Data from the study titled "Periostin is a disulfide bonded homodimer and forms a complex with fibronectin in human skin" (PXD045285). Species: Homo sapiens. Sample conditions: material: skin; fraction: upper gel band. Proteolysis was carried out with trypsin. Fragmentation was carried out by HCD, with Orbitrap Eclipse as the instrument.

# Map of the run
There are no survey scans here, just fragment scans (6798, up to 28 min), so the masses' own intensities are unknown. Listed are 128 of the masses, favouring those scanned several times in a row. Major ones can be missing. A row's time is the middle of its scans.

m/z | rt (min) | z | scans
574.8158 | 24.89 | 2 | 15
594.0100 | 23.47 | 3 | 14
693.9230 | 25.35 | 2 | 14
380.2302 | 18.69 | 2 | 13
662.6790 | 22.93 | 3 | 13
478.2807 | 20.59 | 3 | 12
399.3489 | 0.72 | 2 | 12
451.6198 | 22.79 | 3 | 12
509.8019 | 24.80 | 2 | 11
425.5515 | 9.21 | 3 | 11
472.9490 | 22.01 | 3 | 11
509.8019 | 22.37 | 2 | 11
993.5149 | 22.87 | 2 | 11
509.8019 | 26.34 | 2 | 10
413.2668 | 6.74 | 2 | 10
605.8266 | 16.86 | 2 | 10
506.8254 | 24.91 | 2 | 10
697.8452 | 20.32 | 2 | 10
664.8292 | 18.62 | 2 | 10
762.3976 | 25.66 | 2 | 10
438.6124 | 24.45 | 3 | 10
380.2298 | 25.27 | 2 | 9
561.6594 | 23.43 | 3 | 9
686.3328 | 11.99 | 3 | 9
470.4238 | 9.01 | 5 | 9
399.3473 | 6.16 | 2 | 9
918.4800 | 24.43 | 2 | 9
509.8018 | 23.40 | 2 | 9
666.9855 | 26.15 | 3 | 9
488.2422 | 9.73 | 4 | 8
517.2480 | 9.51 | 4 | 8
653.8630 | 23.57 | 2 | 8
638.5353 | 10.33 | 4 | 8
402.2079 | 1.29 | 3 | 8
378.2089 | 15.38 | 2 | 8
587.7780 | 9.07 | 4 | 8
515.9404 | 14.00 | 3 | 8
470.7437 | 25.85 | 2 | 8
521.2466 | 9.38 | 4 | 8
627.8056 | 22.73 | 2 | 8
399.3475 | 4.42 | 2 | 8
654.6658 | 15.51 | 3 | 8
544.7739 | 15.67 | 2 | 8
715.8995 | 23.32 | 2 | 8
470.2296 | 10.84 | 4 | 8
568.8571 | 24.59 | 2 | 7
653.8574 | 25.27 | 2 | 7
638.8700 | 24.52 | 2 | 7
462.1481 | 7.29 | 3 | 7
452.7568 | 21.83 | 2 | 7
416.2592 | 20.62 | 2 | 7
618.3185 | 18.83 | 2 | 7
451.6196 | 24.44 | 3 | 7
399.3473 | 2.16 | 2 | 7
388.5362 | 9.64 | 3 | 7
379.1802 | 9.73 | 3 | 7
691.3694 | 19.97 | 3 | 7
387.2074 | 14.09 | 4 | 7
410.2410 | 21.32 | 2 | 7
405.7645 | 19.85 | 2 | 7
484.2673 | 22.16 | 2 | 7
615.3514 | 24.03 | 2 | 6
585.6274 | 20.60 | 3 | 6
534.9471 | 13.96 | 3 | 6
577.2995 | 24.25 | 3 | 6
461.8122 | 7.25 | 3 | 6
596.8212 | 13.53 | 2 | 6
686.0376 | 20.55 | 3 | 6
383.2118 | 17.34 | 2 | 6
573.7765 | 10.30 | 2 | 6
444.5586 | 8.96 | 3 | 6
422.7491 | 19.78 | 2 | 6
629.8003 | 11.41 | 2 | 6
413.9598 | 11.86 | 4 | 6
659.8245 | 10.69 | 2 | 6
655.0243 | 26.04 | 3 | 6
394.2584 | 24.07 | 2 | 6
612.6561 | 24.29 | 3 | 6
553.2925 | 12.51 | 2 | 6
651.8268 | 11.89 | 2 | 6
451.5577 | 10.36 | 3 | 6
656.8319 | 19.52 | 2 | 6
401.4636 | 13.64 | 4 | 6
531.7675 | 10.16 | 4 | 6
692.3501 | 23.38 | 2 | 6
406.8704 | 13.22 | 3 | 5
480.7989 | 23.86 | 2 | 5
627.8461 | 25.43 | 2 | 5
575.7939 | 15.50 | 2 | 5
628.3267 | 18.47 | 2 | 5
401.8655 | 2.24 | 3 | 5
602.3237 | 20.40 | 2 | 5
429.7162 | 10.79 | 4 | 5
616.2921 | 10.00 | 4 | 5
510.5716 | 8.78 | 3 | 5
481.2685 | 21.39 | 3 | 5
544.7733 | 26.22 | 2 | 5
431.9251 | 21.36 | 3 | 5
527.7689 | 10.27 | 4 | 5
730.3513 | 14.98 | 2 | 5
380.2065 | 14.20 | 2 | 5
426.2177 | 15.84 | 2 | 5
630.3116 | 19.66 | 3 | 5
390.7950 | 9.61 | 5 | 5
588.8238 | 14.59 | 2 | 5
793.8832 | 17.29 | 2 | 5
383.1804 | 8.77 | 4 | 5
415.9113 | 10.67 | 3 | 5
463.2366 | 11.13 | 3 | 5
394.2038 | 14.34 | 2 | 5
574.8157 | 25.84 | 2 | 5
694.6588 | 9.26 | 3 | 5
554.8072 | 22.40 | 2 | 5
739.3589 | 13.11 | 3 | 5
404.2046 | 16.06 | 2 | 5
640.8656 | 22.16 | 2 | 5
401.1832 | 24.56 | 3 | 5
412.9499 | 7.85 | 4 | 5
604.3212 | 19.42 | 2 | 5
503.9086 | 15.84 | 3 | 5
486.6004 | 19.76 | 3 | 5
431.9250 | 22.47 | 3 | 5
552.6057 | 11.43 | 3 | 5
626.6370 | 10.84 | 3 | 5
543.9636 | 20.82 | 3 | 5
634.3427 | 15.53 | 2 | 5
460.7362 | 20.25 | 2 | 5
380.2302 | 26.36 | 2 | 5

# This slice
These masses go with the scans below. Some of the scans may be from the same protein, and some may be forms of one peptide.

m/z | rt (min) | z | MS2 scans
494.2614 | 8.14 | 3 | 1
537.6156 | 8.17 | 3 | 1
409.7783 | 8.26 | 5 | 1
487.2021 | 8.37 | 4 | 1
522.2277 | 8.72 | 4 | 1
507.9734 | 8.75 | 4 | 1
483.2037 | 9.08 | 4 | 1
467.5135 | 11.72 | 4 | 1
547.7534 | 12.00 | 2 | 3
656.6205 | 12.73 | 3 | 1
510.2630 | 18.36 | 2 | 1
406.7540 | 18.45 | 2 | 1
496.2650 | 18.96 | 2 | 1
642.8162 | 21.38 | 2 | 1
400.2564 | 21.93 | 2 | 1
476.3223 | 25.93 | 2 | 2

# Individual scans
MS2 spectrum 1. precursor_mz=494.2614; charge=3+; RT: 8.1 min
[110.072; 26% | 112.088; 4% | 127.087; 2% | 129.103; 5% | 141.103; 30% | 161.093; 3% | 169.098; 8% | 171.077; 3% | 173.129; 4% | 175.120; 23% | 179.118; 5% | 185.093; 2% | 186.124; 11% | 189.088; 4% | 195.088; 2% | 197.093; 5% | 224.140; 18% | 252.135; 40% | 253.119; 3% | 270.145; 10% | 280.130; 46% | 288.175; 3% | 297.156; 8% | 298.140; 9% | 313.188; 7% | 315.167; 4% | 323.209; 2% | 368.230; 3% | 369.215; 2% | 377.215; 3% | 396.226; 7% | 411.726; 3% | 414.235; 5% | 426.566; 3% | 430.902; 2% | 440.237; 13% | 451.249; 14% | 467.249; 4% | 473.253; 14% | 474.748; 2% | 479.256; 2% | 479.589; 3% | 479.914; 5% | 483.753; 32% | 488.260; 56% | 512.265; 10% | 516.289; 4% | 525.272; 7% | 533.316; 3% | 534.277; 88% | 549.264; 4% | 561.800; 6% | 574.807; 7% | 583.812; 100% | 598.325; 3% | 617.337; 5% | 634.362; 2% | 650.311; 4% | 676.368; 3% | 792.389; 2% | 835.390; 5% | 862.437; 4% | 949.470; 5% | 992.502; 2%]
Labelled peaks: y1 175.12, y4 533.32, y5 634.36, y7 2+ 411.73, y8 2+ 440.24, y9 2+ 483.75, y10 2+ 534.28, y11 2+ 583.81, y12 2+ 676.37, y12 3+ 451.25, b2 315.17, b3 414.24, y4-NH3 516.29, y5-NH3 617.34, y8-NH3 862.44, y9-NH3 949.47, y9-H2O 2+ 474.75, y10-H2O 2+ 525.27, y11-H2O 2+ 574.81, b2-H2O 297.16, b2-NH3 298.14, b3-H2O 396.23, prec-H2O 3+ 488.26, int. TS-CO 161.09, int. TS-H2O 171.08, int. TS 189.09, imm. R-NH3 112.09
Peptide: EK(cam)VTSGSTTTTRR, probability 70%

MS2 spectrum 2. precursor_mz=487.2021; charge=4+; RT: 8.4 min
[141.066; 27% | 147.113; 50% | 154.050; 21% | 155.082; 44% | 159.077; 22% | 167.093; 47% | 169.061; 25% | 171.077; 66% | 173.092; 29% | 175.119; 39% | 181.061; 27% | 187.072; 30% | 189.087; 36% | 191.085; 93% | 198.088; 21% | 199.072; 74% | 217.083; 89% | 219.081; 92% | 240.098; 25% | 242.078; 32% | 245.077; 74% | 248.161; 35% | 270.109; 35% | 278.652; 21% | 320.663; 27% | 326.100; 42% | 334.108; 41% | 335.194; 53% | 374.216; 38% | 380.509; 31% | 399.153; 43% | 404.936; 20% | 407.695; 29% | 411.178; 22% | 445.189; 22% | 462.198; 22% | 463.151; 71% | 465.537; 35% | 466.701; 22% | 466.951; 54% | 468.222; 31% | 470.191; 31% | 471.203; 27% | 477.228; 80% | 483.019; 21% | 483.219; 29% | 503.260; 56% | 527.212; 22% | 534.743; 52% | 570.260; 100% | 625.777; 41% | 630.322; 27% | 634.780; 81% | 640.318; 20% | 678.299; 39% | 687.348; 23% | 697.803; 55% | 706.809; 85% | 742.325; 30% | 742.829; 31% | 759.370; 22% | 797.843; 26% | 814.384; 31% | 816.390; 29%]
Labelled peaks: y1 147.11, y2 248.16, y3 335.19, y5 630.32, y6 687.35, y7 816.39, y8 2+ 477.23, y9 2+ 534.74, y10 2+ 570.26, y10 3+ 380.51, y11 2+ 634.78, y12 2+ 678.30, y13 2+ 706.81, y14 2+ 742.33, b2 219.08, b3 334.11, b4 463.15, y8-H2O 2+ 468.22, y11-H2O 2+ 625.78, y13-H2O 2+ 697.80, y15-H2O 2+ 797.84, b2-CH4SO 155.08, b3-CH4SO 270.11, b4-CH4SO 399.15, b5-CH4SO 470.19, b6-CH4SO 527.21, a2 191.09, prec-CH4SO 4+ 471.20, int. GT-H2O 141.07, int. GT 159.08, int. ST-H2O 171.08, int. AD 187.07, int. ST 189.09, int. SE-H2O 199.07, int. SE 217.08, int. DE 245.08, y14 2+ M+1 742.83
Peptide: M(ox)ADEAGSEADHEGTH(cam)STK, probability 65%; else M(ox)ADEAGSEADH(cam)EGTHSTK, probability 5%

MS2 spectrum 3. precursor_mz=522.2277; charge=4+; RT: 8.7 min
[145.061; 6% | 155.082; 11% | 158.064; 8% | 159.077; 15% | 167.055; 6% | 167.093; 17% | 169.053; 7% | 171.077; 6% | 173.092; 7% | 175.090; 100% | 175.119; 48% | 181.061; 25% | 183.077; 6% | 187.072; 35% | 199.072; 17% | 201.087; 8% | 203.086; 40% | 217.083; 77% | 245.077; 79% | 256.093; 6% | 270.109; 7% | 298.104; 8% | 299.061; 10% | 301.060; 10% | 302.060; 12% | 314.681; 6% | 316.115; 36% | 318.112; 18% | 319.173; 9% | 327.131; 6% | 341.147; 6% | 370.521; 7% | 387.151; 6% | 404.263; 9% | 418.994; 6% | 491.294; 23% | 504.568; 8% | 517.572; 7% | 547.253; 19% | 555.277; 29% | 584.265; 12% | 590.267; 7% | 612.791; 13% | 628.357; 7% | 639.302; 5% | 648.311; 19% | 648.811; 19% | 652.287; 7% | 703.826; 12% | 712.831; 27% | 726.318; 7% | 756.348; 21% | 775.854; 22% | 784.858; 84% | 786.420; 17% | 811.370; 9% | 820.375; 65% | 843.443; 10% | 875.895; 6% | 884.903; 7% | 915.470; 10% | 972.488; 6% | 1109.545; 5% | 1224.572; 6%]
Labelled peaks: y1 175.12, y3 404.26, y4 491.29, y5 628.36, y5 2+ 314.68, y7 786.42, y8 915.47, y9 1109.55, y9 2+ 555.28, y9 3+ 370.52, y10 1224.57, y10 2+ 612.79, y11 2+ 648.31, y12 2+ 712.83, y13 2+ 756.35, y13 3+ 504.57, y14 2+ 784.86, y15 2+ 820.38, y15 3+ 547.25, y16 2+ 884.90, y16 3+ 590.27, y18 3+ 652.29, b2 203.09, b3 318.11, y11-H2O 2+ 639.30, y12-H2O 2+ 703.83, y14-H2O 2+ 775.85, y15-H2O 2+ 811.37, y16-H2O 2+ 875.90, a2 175.09, int. GS 145.06, int. GT 159.08, int. EA-CO 173.09, int. EA-H2O 183.08, int. AD 187.07, int. SE-H2O 199.07, int. EA 201.09, int. SE 217.08, int. DE 245.08, int. ADE-H2O 298.10, int. ADE 316.12, int. ADEA 387.15, y11 2+ M+1 648.81
Peptide: MADEAGSEADH(cam)EGTHSTKR, probability 45%; else MADEAGSEADHE(cam)GTHSTKR, probability 10%; else MADEAGSEADHEGTH(cam)STKR, probability 5%

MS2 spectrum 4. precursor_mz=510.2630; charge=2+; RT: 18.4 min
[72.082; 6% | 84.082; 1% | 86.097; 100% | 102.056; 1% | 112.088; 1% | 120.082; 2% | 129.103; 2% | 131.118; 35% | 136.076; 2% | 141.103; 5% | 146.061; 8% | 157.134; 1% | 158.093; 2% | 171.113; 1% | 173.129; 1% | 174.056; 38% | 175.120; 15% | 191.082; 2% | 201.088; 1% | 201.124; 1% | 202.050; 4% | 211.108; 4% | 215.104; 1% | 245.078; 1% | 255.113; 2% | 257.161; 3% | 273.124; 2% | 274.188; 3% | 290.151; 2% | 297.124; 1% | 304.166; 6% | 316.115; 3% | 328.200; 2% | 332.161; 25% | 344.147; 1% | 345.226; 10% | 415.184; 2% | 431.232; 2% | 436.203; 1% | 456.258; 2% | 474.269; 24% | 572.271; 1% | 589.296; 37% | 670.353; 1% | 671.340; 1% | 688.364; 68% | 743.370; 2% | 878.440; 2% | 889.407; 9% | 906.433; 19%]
Labelled peaks: y1 175.12, y2 274.19, y3 345.23, y4 474.27, y5 589.30, y6 688.36, y7 906.43, b2 332.16, b3 431.23, y1-NH3 158.09, y2-NH3 257.16, y3-NH3 328.20, y4-H2O 456.26, y5-NH3 572.27, y6-H2O 670.35, y6-NH3 671.34, y7-NH3 889.41, a2 304.17, int. AV 171.11, int. EA 201.09, int. VD 215.10, int. DE 245.08, int. DEA 316.12, int. VDE 344.15, int. VDEA 415.18, imm. V 72.08, imm. L/I 86.10, imm. E 102.06, imm. R-NH3 112.09
Peptide: LW(diox)VDEAVR, probability 90%

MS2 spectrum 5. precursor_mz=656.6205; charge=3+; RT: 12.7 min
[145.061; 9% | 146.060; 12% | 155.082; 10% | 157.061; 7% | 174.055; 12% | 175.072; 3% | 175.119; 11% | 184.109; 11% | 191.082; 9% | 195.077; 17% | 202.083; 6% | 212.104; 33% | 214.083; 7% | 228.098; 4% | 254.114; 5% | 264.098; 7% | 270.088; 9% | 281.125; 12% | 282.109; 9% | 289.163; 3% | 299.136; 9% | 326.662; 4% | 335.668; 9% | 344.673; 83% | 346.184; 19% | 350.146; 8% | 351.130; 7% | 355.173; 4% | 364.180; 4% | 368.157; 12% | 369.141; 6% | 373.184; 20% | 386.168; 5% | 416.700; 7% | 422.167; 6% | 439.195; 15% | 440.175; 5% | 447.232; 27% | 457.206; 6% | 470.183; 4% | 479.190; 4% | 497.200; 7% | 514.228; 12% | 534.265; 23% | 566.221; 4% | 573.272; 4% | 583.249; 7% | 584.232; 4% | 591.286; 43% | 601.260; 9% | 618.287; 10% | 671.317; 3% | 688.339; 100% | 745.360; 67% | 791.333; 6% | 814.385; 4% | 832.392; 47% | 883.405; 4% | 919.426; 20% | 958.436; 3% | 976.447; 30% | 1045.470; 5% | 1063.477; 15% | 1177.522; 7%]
Labelled peaks: y1 175.12, y2 289.16, y3 346.18, y4 447.23, y5 534.27, y6 591.29, y7 688.34, y7 2+ 344.67, y8 745.36, y8 2+ 373.18, y9 832.39, y9 2+ 416.70, y10 919.43, y11 976.45, y12 1063.48, y13 1177.52, b2 212.10, b3 299.14, b4 386.17, b5 457.21, b6 514.23, b7 601.26, b8 791.33, y6-H2O 573.27, y7-NH3 671.32, y7-H2O 2+ 335.67, y8-H2O 2+ 364.18, y9-H2O 814.39, y11-H2O 958.44, y12-H2O 1045.47, b2-NH3 195.08, b3-H2O 281.13, b3-NH3 282.11, b4-H2O 368.16, b4-NH3 369.14, b5-H2O 439.20, b5-NH3 440.18, b6-NH3 497.20, b7-H2O 583.25, b7-NH3 584.23, a2 184.11, int. GS 145.06, int. GP 155.08, int. SS-H2O 157.06, int. SS 175.07, int. NS 202.08, int. SW(kyn)NS 479.19
Peptide: NPSSAGSW(kyn)NSGSSGPGSTGNR, probability 90%

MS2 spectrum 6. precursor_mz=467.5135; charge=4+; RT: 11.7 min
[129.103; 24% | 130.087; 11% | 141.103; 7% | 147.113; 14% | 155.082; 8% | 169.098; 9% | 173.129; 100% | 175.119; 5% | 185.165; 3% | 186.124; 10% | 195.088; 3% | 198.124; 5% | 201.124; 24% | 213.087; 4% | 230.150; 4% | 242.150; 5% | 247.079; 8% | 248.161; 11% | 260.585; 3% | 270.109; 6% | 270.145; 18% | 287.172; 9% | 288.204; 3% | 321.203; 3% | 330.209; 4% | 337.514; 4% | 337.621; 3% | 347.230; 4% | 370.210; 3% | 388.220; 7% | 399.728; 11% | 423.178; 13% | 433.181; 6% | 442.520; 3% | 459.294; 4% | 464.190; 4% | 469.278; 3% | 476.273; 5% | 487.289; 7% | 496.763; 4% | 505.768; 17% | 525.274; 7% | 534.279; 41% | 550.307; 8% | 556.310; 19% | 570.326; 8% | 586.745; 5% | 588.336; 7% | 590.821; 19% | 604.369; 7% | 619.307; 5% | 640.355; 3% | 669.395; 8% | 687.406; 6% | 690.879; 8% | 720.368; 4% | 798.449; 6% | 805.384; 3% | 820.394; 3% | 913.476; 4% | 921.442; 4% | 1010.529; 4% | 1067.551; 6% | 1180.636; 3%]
Labelled peaks: y1 147.11, y2 248.16, y3 347.23, y4 476.27, y5 604.37, y7 798.45, y7 2+ 399.73, y8 913.48, y9 1010.53, y9 2+ 505.77, y9 3+ 337.51, y10 1067.55, y10 2+ 534.28, y11 1180.64, y11 2+ 590.82, y12 2+ 640.36, y13 2+ 690.88, y15 3+ 556.31, b2 201.12, b4 487.29, b5 588.34, b6 687.41, y1-H2O 129.10, y1-NH3 130.09, y2-H2O 230.15, y9-H2O 2+ 496.76, y10-H2O 2+ 525.27, b4-H2O 469.28, b5-H2O 570.33, b6-H2O 669.40, a2 173.13, a4 459.29, int. GP 155.08, int. GH 195.09, int. PD 213.09, int. GPD 270.11, int. TK(cam) 287.17, int. TK(cam)T-H2O 370.21, int. TK(cam)T 388.22
Peptide: TVTK(cam)TVIGPDGHKEVTK, probability 70%

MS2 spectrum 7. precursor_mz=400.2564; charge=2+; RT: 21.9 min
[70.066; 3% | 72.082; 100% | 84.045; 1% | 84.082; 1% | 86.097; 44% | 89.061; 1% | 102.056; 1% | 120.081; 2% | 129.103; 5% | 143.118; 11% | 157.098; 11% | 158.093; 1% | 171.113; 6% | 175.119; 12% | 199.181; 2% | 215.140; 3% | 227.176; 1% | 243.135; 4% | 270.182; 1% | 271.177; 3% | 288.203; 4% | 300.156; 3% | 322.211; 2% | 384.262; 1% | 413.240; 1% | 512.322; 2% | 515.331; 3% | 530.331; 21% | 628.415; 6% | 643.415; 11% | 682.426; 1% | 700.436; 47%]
Labelled peaks: y1 175.12, y2 288.20, y4 530.33, y5 643.42, y5 2+ 322.21, y6 700.44, b2 157.10, b3 270.18, y1-NH3 158.09, y2-NH3 271.18, y3-NH3 384.26, y4-H2O 512.32, y6-H2O 682.43, a2 129.10, int. GL-CO 143.12, int. GL 171.11, int. LL-CO 199.18, int. LE-CO 215.14, int. LL 227.18, int. LE 243.14, int. GLE 300.16, int. GLEL 413.24, imm. V 72.08, imm. E-H2O 84.05, imm. L/I 86.10, imm. E 102.06
Peptide: VGLELLR, probability 99%

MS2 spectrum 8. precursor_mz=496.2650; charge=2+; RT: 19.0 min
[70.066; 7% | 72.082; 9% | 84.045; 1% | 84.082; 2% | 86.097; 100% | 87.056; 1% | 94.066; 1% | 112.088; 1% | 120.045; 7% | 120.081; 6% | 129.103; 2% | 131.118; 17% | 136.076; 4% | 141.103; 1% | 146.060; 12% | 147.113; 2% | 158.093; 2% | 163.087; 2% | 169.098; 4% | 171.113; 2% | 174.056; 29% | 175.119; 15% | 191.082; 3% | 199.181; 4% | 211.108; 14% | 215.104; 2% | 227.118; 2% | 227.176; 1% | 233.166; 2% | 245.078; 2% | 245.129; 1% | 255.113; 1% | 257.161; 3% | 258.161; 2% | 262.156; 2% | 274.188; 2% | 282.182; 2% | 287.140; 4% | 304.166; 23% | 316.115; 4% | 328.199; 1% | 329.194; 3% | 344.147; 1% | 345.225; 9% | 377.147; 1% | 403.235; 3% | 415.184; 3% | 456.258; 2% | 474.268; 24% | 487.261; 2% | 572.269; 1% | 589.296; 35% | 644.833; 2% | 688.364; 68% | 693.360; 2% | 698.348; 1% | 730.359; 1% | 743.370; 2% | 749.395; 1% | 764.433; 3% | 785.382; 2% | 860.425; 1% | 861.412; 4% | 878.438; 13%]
Relative to scan 4, this peptide measures about 28.00 Da lighter. The peaks in common include scan 4's y1, y2, y3, y4, y5 and y6. Shifted by that mass: that scan's b2 to 304.17, b3 to 403.24, y7 to 878.44.
Labelled peaks: y1 175.12, y2 274.19, y3 345.23, y4 474.27, y5 589.30, y6 688.36, y7 878.44, b2 304.17, b3 403.24, y1-NH3 158.09, y2-NH3 257.16, y3-NH3 328.20, y4-H2O 456.26, y5-NH3 572.27, y7-H2O 860.43, y7-NH3 861.41, prec-H2O 2+ 487.26, int. AV 171.11, int. VD 215.10, int. DE 245.08, int. DEA 316.12, int. VDE 344.15, int. VDEA 415.18, imm. V 72.08, imm. E-H2O 84.05, imm. L/I 86.10, imm. R-NH3 112.09
Peptide: LW(kyn)VDEAVR, probability 90%

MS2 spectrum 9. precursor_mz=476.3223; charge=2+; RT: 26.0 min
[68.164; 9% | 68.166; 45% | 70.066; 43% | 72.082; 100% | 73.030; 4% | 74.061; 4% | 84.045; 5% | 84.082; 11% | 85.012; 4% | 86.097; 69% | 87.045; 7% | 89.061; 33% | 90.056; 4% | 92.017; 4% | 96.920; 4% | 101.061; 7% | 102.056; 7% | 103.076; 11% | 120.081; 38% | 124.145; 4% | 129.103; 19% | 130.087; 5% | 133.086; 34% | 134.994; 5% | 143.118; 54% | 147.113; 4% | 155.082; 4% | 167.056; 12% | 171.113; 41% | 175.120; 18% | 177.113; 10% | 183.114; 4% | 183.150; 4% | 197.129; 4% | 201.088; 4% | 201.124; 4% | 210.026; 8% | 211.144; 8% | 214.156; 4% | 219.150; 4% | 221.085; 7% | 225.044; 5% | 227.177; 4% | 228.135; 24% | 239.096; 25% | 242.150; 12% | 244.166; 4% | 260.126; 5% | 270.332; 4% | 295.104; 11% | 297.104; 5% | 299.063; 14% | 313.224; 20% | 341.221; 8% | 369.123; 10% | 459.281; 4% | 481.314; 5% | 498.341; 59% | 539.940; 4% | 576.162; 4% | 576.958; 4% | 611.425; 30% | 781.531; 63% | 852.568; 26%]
Labelled peaks: y1 175.12, y4 498.34, y5 611.43, y7 781.53, y8 852.57, b2 171.11, b3 228.14, b4 341.22, y4-NH3 481.31, a2 143.12, a4 313.22, int. LP-CO 183.15, int. LP 211.14, int. LL 227.18, int. AGL 242.15, imm. P 70.07, imm. V 72.08, imm. L/I 86.10
Peptide: VAGLLPLLR, probability 99%

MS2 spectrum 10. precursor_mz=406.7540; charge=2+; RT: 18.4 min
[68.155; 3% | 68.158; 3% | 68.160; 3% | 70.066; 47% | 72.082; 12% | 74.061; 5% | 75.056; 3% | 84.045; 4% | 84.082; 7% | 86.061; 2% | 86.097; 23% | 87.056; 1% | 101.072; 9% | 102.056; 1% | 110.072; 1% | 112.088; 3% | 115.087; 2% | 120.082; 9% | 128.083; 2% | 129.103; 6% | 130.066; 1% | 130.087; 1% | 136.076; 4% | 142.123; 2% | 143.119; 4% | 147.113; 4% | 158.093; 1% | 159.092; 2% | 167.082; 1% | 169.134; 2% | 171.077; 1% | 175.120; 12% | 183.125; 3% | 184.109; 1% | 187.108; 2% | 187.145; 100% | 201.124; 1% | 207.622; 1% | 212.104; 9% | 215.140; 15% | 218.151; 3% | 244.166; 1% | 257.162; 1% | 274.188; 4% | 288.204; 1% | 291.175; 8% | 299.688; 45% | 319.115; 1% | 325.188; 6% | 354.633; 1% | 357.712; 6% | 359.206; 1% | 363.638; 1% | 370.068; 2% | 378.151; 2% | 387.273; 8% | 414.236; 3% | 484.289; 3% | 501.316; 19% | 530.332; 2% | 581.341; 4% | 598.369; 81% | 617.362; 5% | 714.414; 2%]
Labelled peaks: y1 175.12, y2 274.19, y3 387.27, y4 501.32, y5 598.37, y5 2+ 299.69, b2 215.14, y1-NH3 158.09, y2-NH3 257.16, y4-NH3 484.29, y5-NH3 581.34, y5-NH3 2+ 291.18, a1 74.06, a2 187.15, int. PN-CO 184.11, int. PN 212.10, int. LPN 325.19, imm. P 70.07, imm. V 72.08, imm. L/I 86.10, imm. N 87.06, imm. R-NH3 112.09
Peptide: TLPNLVR, probability 98%

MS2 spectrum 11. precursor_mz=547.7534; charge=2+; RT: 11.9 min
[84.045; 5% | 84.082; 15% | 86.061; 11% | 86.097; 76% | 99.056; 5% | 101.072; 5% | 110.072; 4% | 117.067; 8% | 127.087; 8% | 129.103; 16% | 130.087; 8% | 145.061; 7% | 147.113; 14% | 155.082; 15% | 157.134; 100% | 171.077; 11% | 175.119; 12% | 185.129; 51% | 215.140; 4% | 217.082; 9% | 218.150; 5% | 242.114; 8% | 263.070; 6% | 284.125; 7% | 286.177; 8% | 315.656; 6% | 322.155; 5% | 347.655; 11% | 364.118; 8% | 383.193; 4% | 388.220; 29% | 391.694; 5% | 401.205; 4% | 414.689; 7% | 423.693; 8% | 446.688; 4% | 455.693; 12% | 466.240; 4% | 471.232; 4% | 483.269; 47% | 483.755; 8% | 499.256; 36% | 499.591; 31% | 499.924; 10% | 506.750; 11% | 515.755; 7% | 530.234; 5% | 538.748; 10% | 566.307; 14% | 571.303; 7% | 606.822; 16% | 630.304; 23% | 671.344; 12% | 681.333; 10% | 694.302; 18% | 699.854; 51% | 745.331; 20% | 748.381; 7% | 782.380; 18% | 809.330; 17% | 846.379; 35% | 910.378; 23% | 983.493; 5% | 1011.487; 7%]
Labelled peaks: y1 175.12, y2 322.16, y5 694.30, y5 2+ 347.66, y6 809.33, y7 910.38, y7 2+ 455.69, b2 185.13, b3 286.18, b4 401.21, y4-CH4SO 483.27, y5-CH4SO 630.30, y5-CH4SO 2+ 315.66, y6-CH4SO 745.33, y7-CH4SO 846.38, y7-CH4SO 2+ 423.69, y7-H2O 2+ 446.69, b4-H2O 383.19, b5-H2O 530.23, a2 157.13, prec-CH4SO 2+ 515.76, prec-H2O 2+ 538.75, int. TDM(ox) 364.12, imm. Q-NH3 84.05, imm. L/I 86.10, imm. Q 101.07
Peptide: ALTDM(ox)PQM(ox)R, probability 99%

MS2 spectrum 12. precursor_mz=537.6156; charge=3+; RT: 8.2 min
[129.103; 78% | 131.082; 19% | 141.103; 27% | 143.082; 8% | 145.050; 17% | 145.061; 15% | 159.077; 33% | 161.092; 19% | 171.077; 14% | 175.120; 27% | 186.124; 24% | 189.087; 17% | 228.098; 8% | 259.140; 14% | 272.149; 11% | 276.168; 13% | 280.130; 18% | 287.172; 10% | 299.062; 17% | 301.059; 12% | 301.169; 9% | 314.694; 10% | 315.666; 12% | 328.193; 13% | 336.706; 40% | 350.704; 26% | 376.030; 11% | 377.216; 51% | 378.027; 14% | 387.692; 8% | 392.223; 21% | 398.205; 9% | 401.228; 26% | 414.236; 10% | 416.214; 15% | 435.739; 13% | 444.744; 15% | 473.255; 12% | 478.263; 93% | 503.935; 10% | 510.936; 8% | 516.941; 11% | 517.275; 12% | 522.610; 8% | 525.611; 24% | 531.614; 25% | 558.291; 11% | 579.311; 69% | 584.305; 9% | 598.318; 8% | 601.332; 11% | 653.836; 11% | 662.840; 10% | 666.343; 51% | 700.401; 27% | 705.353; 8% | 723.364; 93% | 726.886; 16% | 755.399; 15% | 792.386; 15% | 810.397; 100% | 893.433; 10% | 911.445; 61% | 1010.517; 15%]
Labelled peaks: y1 175.12, y2 276.17, y3 377.22, y4 478.26, y5 579.31, y6 666.34, y7 723.36, y8 810.40, y9 911.45, y10 1010.52, y11 2+ 598.32, y12 2+ 662.84, y13 2+ 726.89, y14 2+ 755.40, y14 3+ 503.94, b2 159.08, b3 287.17, b4 416.21, b5 601.33, b5 2+ 301.17, b6 700.40, b6 2+ 350.70, b7 2+ 401.23, b8 2+ 444.74, b9 2+ 473.26, y2-NH3 259.14, y7-H2O 705.35, y8-H2O 792.39, y9-H2O 893.43, y12-H2O 2+ 653.84, b4-H2O 398.21, b5-NH3 584.31, b7-H2O 2+ 392.22, b8-H2O 2+ 435.74, b11-H2O 2+ 558.29, a2 131.08, prec-H2O 3+ 531.61, int. SG 145.06, int. TS-CO 161.09, int. TS-H2O 171.08, int. GK 186.12, int. TS 189.09, int. EK(cam)V 414.24
Peptide: TGKEK(cam)VTSGSTTTTR, probability 90%

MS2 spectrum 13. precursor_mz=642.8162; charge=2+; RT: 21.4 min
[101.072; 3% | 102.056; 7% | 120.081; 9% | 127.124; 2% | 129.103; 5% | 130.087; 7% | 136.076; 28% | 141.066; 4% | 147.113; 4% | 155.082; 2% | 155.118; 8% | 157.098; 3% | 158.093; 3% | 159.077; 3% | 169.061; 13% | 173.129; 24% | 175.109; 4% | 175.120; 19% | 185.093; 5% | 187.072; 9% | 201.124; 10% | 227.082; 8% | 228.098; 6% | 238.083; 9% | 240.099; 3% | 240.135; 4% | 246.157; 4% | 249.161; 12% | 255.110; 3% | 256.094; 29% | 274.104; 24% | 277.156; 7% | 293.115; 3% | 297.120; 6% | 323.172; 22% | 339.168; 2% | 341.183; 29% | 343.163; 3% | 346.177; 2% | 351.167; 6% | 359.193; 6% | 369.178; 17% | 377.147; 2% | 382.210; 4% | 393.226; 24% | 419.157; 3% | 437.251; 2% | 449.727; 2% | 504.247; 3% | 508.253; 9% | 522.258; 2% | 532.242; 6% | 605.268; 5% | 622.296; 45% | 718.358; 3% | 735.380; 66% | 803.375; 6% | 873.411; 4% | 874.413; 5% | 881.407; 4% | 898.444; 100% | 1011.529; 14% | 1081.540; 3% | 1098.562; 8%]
Labelled peaks: y1 175.12, y2 246.16, y3 393.23, y4 508.25, y5 622.30, y6 735.38, y7 898.44, y7 2+ 449.73, y8 1011.53, y9 1098.56, b2 187.07, b3 274.10, y1-NH3 158.09, y5-NH3 605.27, y6-NH3 718.36, y9-NH3 1081.54, b2-H2O 169.06, b3-H2O 256.09, b4-H2O 369.18, b5-H2O 532.24, a1 102.06, a2 159.08, int. SI-CO 173.13, int. SI 201.12, int. IY-CO 249.16, int. IY 277.16, int. LND 343.16, int. NDF 377.15, imm. F 120.08, imm. Y 136.08
Peptide: EGSIYLNDFAR, probability 99%

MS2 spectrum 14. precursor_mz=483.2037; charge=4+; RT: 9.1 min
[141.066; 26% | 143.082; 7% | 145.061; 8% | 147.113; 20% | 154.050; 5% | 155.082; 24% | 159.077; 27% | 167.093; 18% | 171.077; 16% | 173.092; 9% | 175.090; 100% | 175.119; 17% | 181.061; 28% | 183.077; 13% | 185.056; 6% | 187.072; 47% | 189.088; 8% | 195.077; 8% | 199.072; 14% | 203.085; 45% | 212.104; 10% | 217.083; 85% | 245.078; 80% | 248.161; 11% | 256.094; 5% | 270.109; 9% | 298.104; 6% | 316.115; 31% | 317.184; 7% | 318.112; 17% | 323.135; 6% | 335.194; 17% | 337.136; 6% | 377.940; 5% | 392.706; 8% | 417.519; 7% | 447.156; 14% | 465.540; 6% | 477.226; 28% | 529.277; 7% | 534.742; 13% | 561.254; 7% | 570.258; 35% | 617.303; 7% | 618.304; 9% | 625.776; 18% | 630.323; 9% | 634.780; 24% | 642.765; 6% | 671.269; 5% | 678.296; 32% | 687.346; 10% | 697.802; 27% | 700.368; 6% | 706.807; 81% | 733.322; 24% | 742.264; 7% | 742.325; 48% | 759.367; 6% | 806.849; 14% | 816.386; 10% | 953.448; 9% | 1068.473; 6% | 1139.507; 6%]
Labelled peaks: y1 147.11, y2 248.16, y3 335.19, y4 529.28, y5 630.32, y6 687.35, y7 816.39, y8 953.45, y8 2+ 477.23, y9 1068.47, y9 2+ 534.74, y10 1139.51, y10 2+ 570.26, y11 2+ 634.78, y12 2+ 678.30, y13 2+ 706.81, y14 2+ 742.33, y15 2+ 806.85, b2 203.09, b3 318.11, b4 447.16, y3-H2O 317.18, y10-H2O 2+ 561.25, y11-H2O 2+ 625.78, y13-H2O 2+ 697.80, y14-H2O 2+ 733.32, a2 175.09, int. GT-H2O 141.07, int. GS 145.06, int. GT 159.08, int. ST-H2O 171.08, int. AD 187.07, int. ST 189.09, int. SE-H2O 199.07, int. SE 217.08, int. DE 245.08, int. ADE-H2O 298.10, int. ADE 316.12
Peptide: MADEAGSEADHEGTH(cam)STK, probability 90%

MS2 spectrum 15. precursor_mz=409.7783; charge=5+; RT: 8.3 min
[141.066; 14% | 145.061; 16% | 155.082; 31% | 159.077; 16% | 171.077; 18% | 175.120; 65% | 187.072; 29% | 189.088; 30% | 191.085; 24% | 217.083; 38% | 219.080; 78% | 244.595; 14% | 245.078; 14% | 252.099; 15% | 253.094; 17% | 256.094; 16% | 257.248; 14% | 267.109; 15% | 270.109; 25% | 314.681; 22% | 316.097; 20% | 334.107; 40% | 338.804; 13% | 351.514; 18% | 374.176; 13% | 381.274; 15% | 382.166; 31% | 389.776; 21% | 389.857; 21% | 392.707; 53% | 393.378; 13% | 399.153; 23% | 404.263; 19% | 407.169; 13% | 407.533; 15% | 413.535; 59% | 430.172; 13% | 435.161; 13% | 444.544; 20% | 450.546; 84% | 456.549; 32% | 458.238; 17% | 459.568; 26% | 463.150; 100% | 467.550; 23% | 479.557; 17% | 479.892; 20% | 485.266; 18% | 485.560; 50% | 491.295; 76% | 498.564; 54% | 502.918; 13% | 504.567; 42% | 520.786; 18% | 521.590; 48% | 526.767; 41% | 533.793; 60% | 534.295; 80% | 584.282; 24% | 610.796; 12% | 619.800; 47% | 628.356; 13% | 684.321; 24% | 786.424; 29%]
Labelled peaks: y1 175.12, y3 404.26, y4 491.30, y5 628.36, y5 2+ 314.68, y7 786.42, y8 2+ 458.24, y9 2+ 526.77, y9 3+ 351.51, y10 2+ 584.28, y10 3+ 389.86, y11 2+ 619.80, y11 3+ 413.54, y12 2+ 684.32, y12 3+ 456.55, y13 3+ 485.56, y14 3+ 504.57, b2 219.08, b3 334.11, b4 463.15, y11-H2O 2+ 610.80, b2-CH4SO 155.08, b3-CH4SO 270.11, b3-H2O 316.10, b4-CH4SO 399.15, a2 191.09, int. GT-H2O 141.07, int. GS 145.06, int. GT 159.08, int. ST-H2O 171.08, int. AD 187.07, int. ST 189.09, int. SE 217.08, int. DE 245.08, int. DH 253.09, int. HE 267.11
Peptide: M(ox)ADEAGSEADHEGTHSTKR, probability 99%

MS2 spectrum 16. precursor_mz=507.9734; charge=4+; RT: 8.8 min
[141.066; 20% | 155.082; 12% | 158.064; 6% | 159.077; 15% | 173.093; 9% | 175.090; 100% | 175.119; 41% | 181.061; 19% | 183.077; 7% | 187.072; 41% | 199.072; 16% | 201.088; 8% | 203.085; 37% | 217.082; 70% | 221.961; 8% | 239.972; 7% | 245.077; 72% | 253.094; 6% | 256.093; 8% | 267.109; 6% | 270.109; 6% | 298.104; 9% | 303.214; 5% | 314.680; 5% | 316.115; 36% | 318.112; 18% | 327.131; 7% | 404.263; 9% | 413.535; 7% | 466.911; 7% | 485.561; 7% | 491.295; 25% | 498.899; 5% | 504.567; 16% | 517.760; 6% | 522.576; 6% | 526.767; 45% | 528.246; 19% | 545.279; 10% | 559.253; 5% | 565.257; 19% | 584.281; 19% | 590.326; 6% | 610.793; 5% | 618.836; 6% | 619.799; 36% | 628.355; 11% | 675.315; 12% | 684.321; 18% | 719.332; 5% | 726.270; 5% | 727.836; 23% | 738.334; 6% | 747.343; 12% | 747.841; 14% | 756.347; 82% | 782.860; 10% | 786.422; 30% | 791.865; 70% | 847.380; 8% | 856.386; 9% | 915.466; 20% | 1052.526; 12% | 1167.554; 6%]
Against scan 15, this peptide measures about 15.99 Da lighter. The peaks in common include scan 15's y7, y9 2+, y10 2+, y11 2+, y11 3+, y12 2+, y13 3+ and y14 3+. Moved by the same mass: scan 15's b2 to 203.09, b3 to 318.11.
Labelled peaks: y1 175.12, y2 303.21, y3 404.26, y4 491.30, y5 628.36, y5 2+ 314.68, y7 786.42, y8 915.47, y9 1052.53, y9 2+ 526.77, y10 1167.55, y10 2+ 584.28, y11 2+ 619.80, y11 3+ 413.54, y12 2+ 684.32, y13 2+ 727.84, y13 3+ 485.56, y14 2+ 756.35, y14 3+ 504.57, y15 2+ 791.87, y15 3+ 528.25, y16 2+ 856.39, b2 203.09, b3 318.11, y9-H2O 2+ 517.76, y11-H2O 2+ 610.79, y12-H2O 2+ 675.32, y14-H2O 2+ 747.34, y15-H2O 2+ 782.86, y16-H2O 2+ 847.38, a2 175.09, int. GT-H2O 141.07, int. GT 159.08, int. EA-CO 173.09, int. EA-H2O 183.08, int. AD 187.07, int. SE-H2O 199.07, int. EA 201.09, int. SE 217.08, int. DE 245.08, int. DH 253.09, int. HE 267.11, int. ADE-H2O 298.10, int. ADE 316.12, y14-H2O 2+ M+1 747.84
Peptide: MADEAGSEADHEGTHSTKR, probability 99%

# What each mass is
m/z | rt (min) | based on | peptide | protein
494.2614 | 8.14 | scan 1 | EK(cam)VTSGSTTTTRR (uncertain) | FGA, if the peptide is right
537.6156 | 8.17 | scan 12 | TGKEK(cam)VTSGSTTTTR | FGA
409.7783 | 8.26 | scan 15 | M(ox)ADEAGSEADHEGTHSTKR | FGA
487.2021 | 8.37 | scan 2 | M(ox)ADEAGSEADHEGTH(cam)STK (uncertain) | FGA, if the peptide is right
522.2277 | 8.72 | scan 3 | MADEAGSEADH(cam)EGTHSTKR (only a guess) | FGA, if the peptide is right
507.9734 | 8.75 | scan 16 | MADEAGSEADHEGTHSTKR | FGA
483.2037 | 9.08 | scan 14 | MADEAGSEADHEGTH(cam)STK | FGA
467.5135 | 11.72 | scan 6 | TVTK(cam)TVIGPDGHKEVTK (uncertain) | FGA, if the peptide is right
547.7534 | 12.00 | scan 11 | ALTDM(ox)PQM(ox)R | FGA
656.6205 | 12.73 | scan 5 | NPSSAGSW(kyn)NSGSSGPGSTGNR | FGA
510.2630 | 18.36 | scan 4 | LW(diox)VDEAVR | EPPK1
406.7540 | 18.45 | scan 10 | TLPNLVR | STAB1
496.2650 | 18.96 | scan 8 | LW(kyn)VDEAVR | EPPK1
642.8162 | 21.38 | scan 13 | EGSIYLNDFAR | STAB1
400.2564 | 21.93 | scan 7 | VGLELLR | STAB1
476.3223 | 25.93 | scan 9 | VAGLLPLLR | STAB1

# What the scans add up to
- Scans 5, 11, 12, 14, 15 and 16: 5 peptides of Fibrinogen alpha chain (FGA, P02671). These scans cover residues 250-258, 288-308, 444-458 and 603-621 of its 866 residues. Scans 1, 2, 3 and 6 may belong here too.
- Scans 7, 9, 10 and 13: 4 peptides of Stabilin-1 (STAB1, Q9NY15). These scans cover residues 1047-1053, 1585-1591, 1678-1688 and 1746-1754 of its 2570 residues.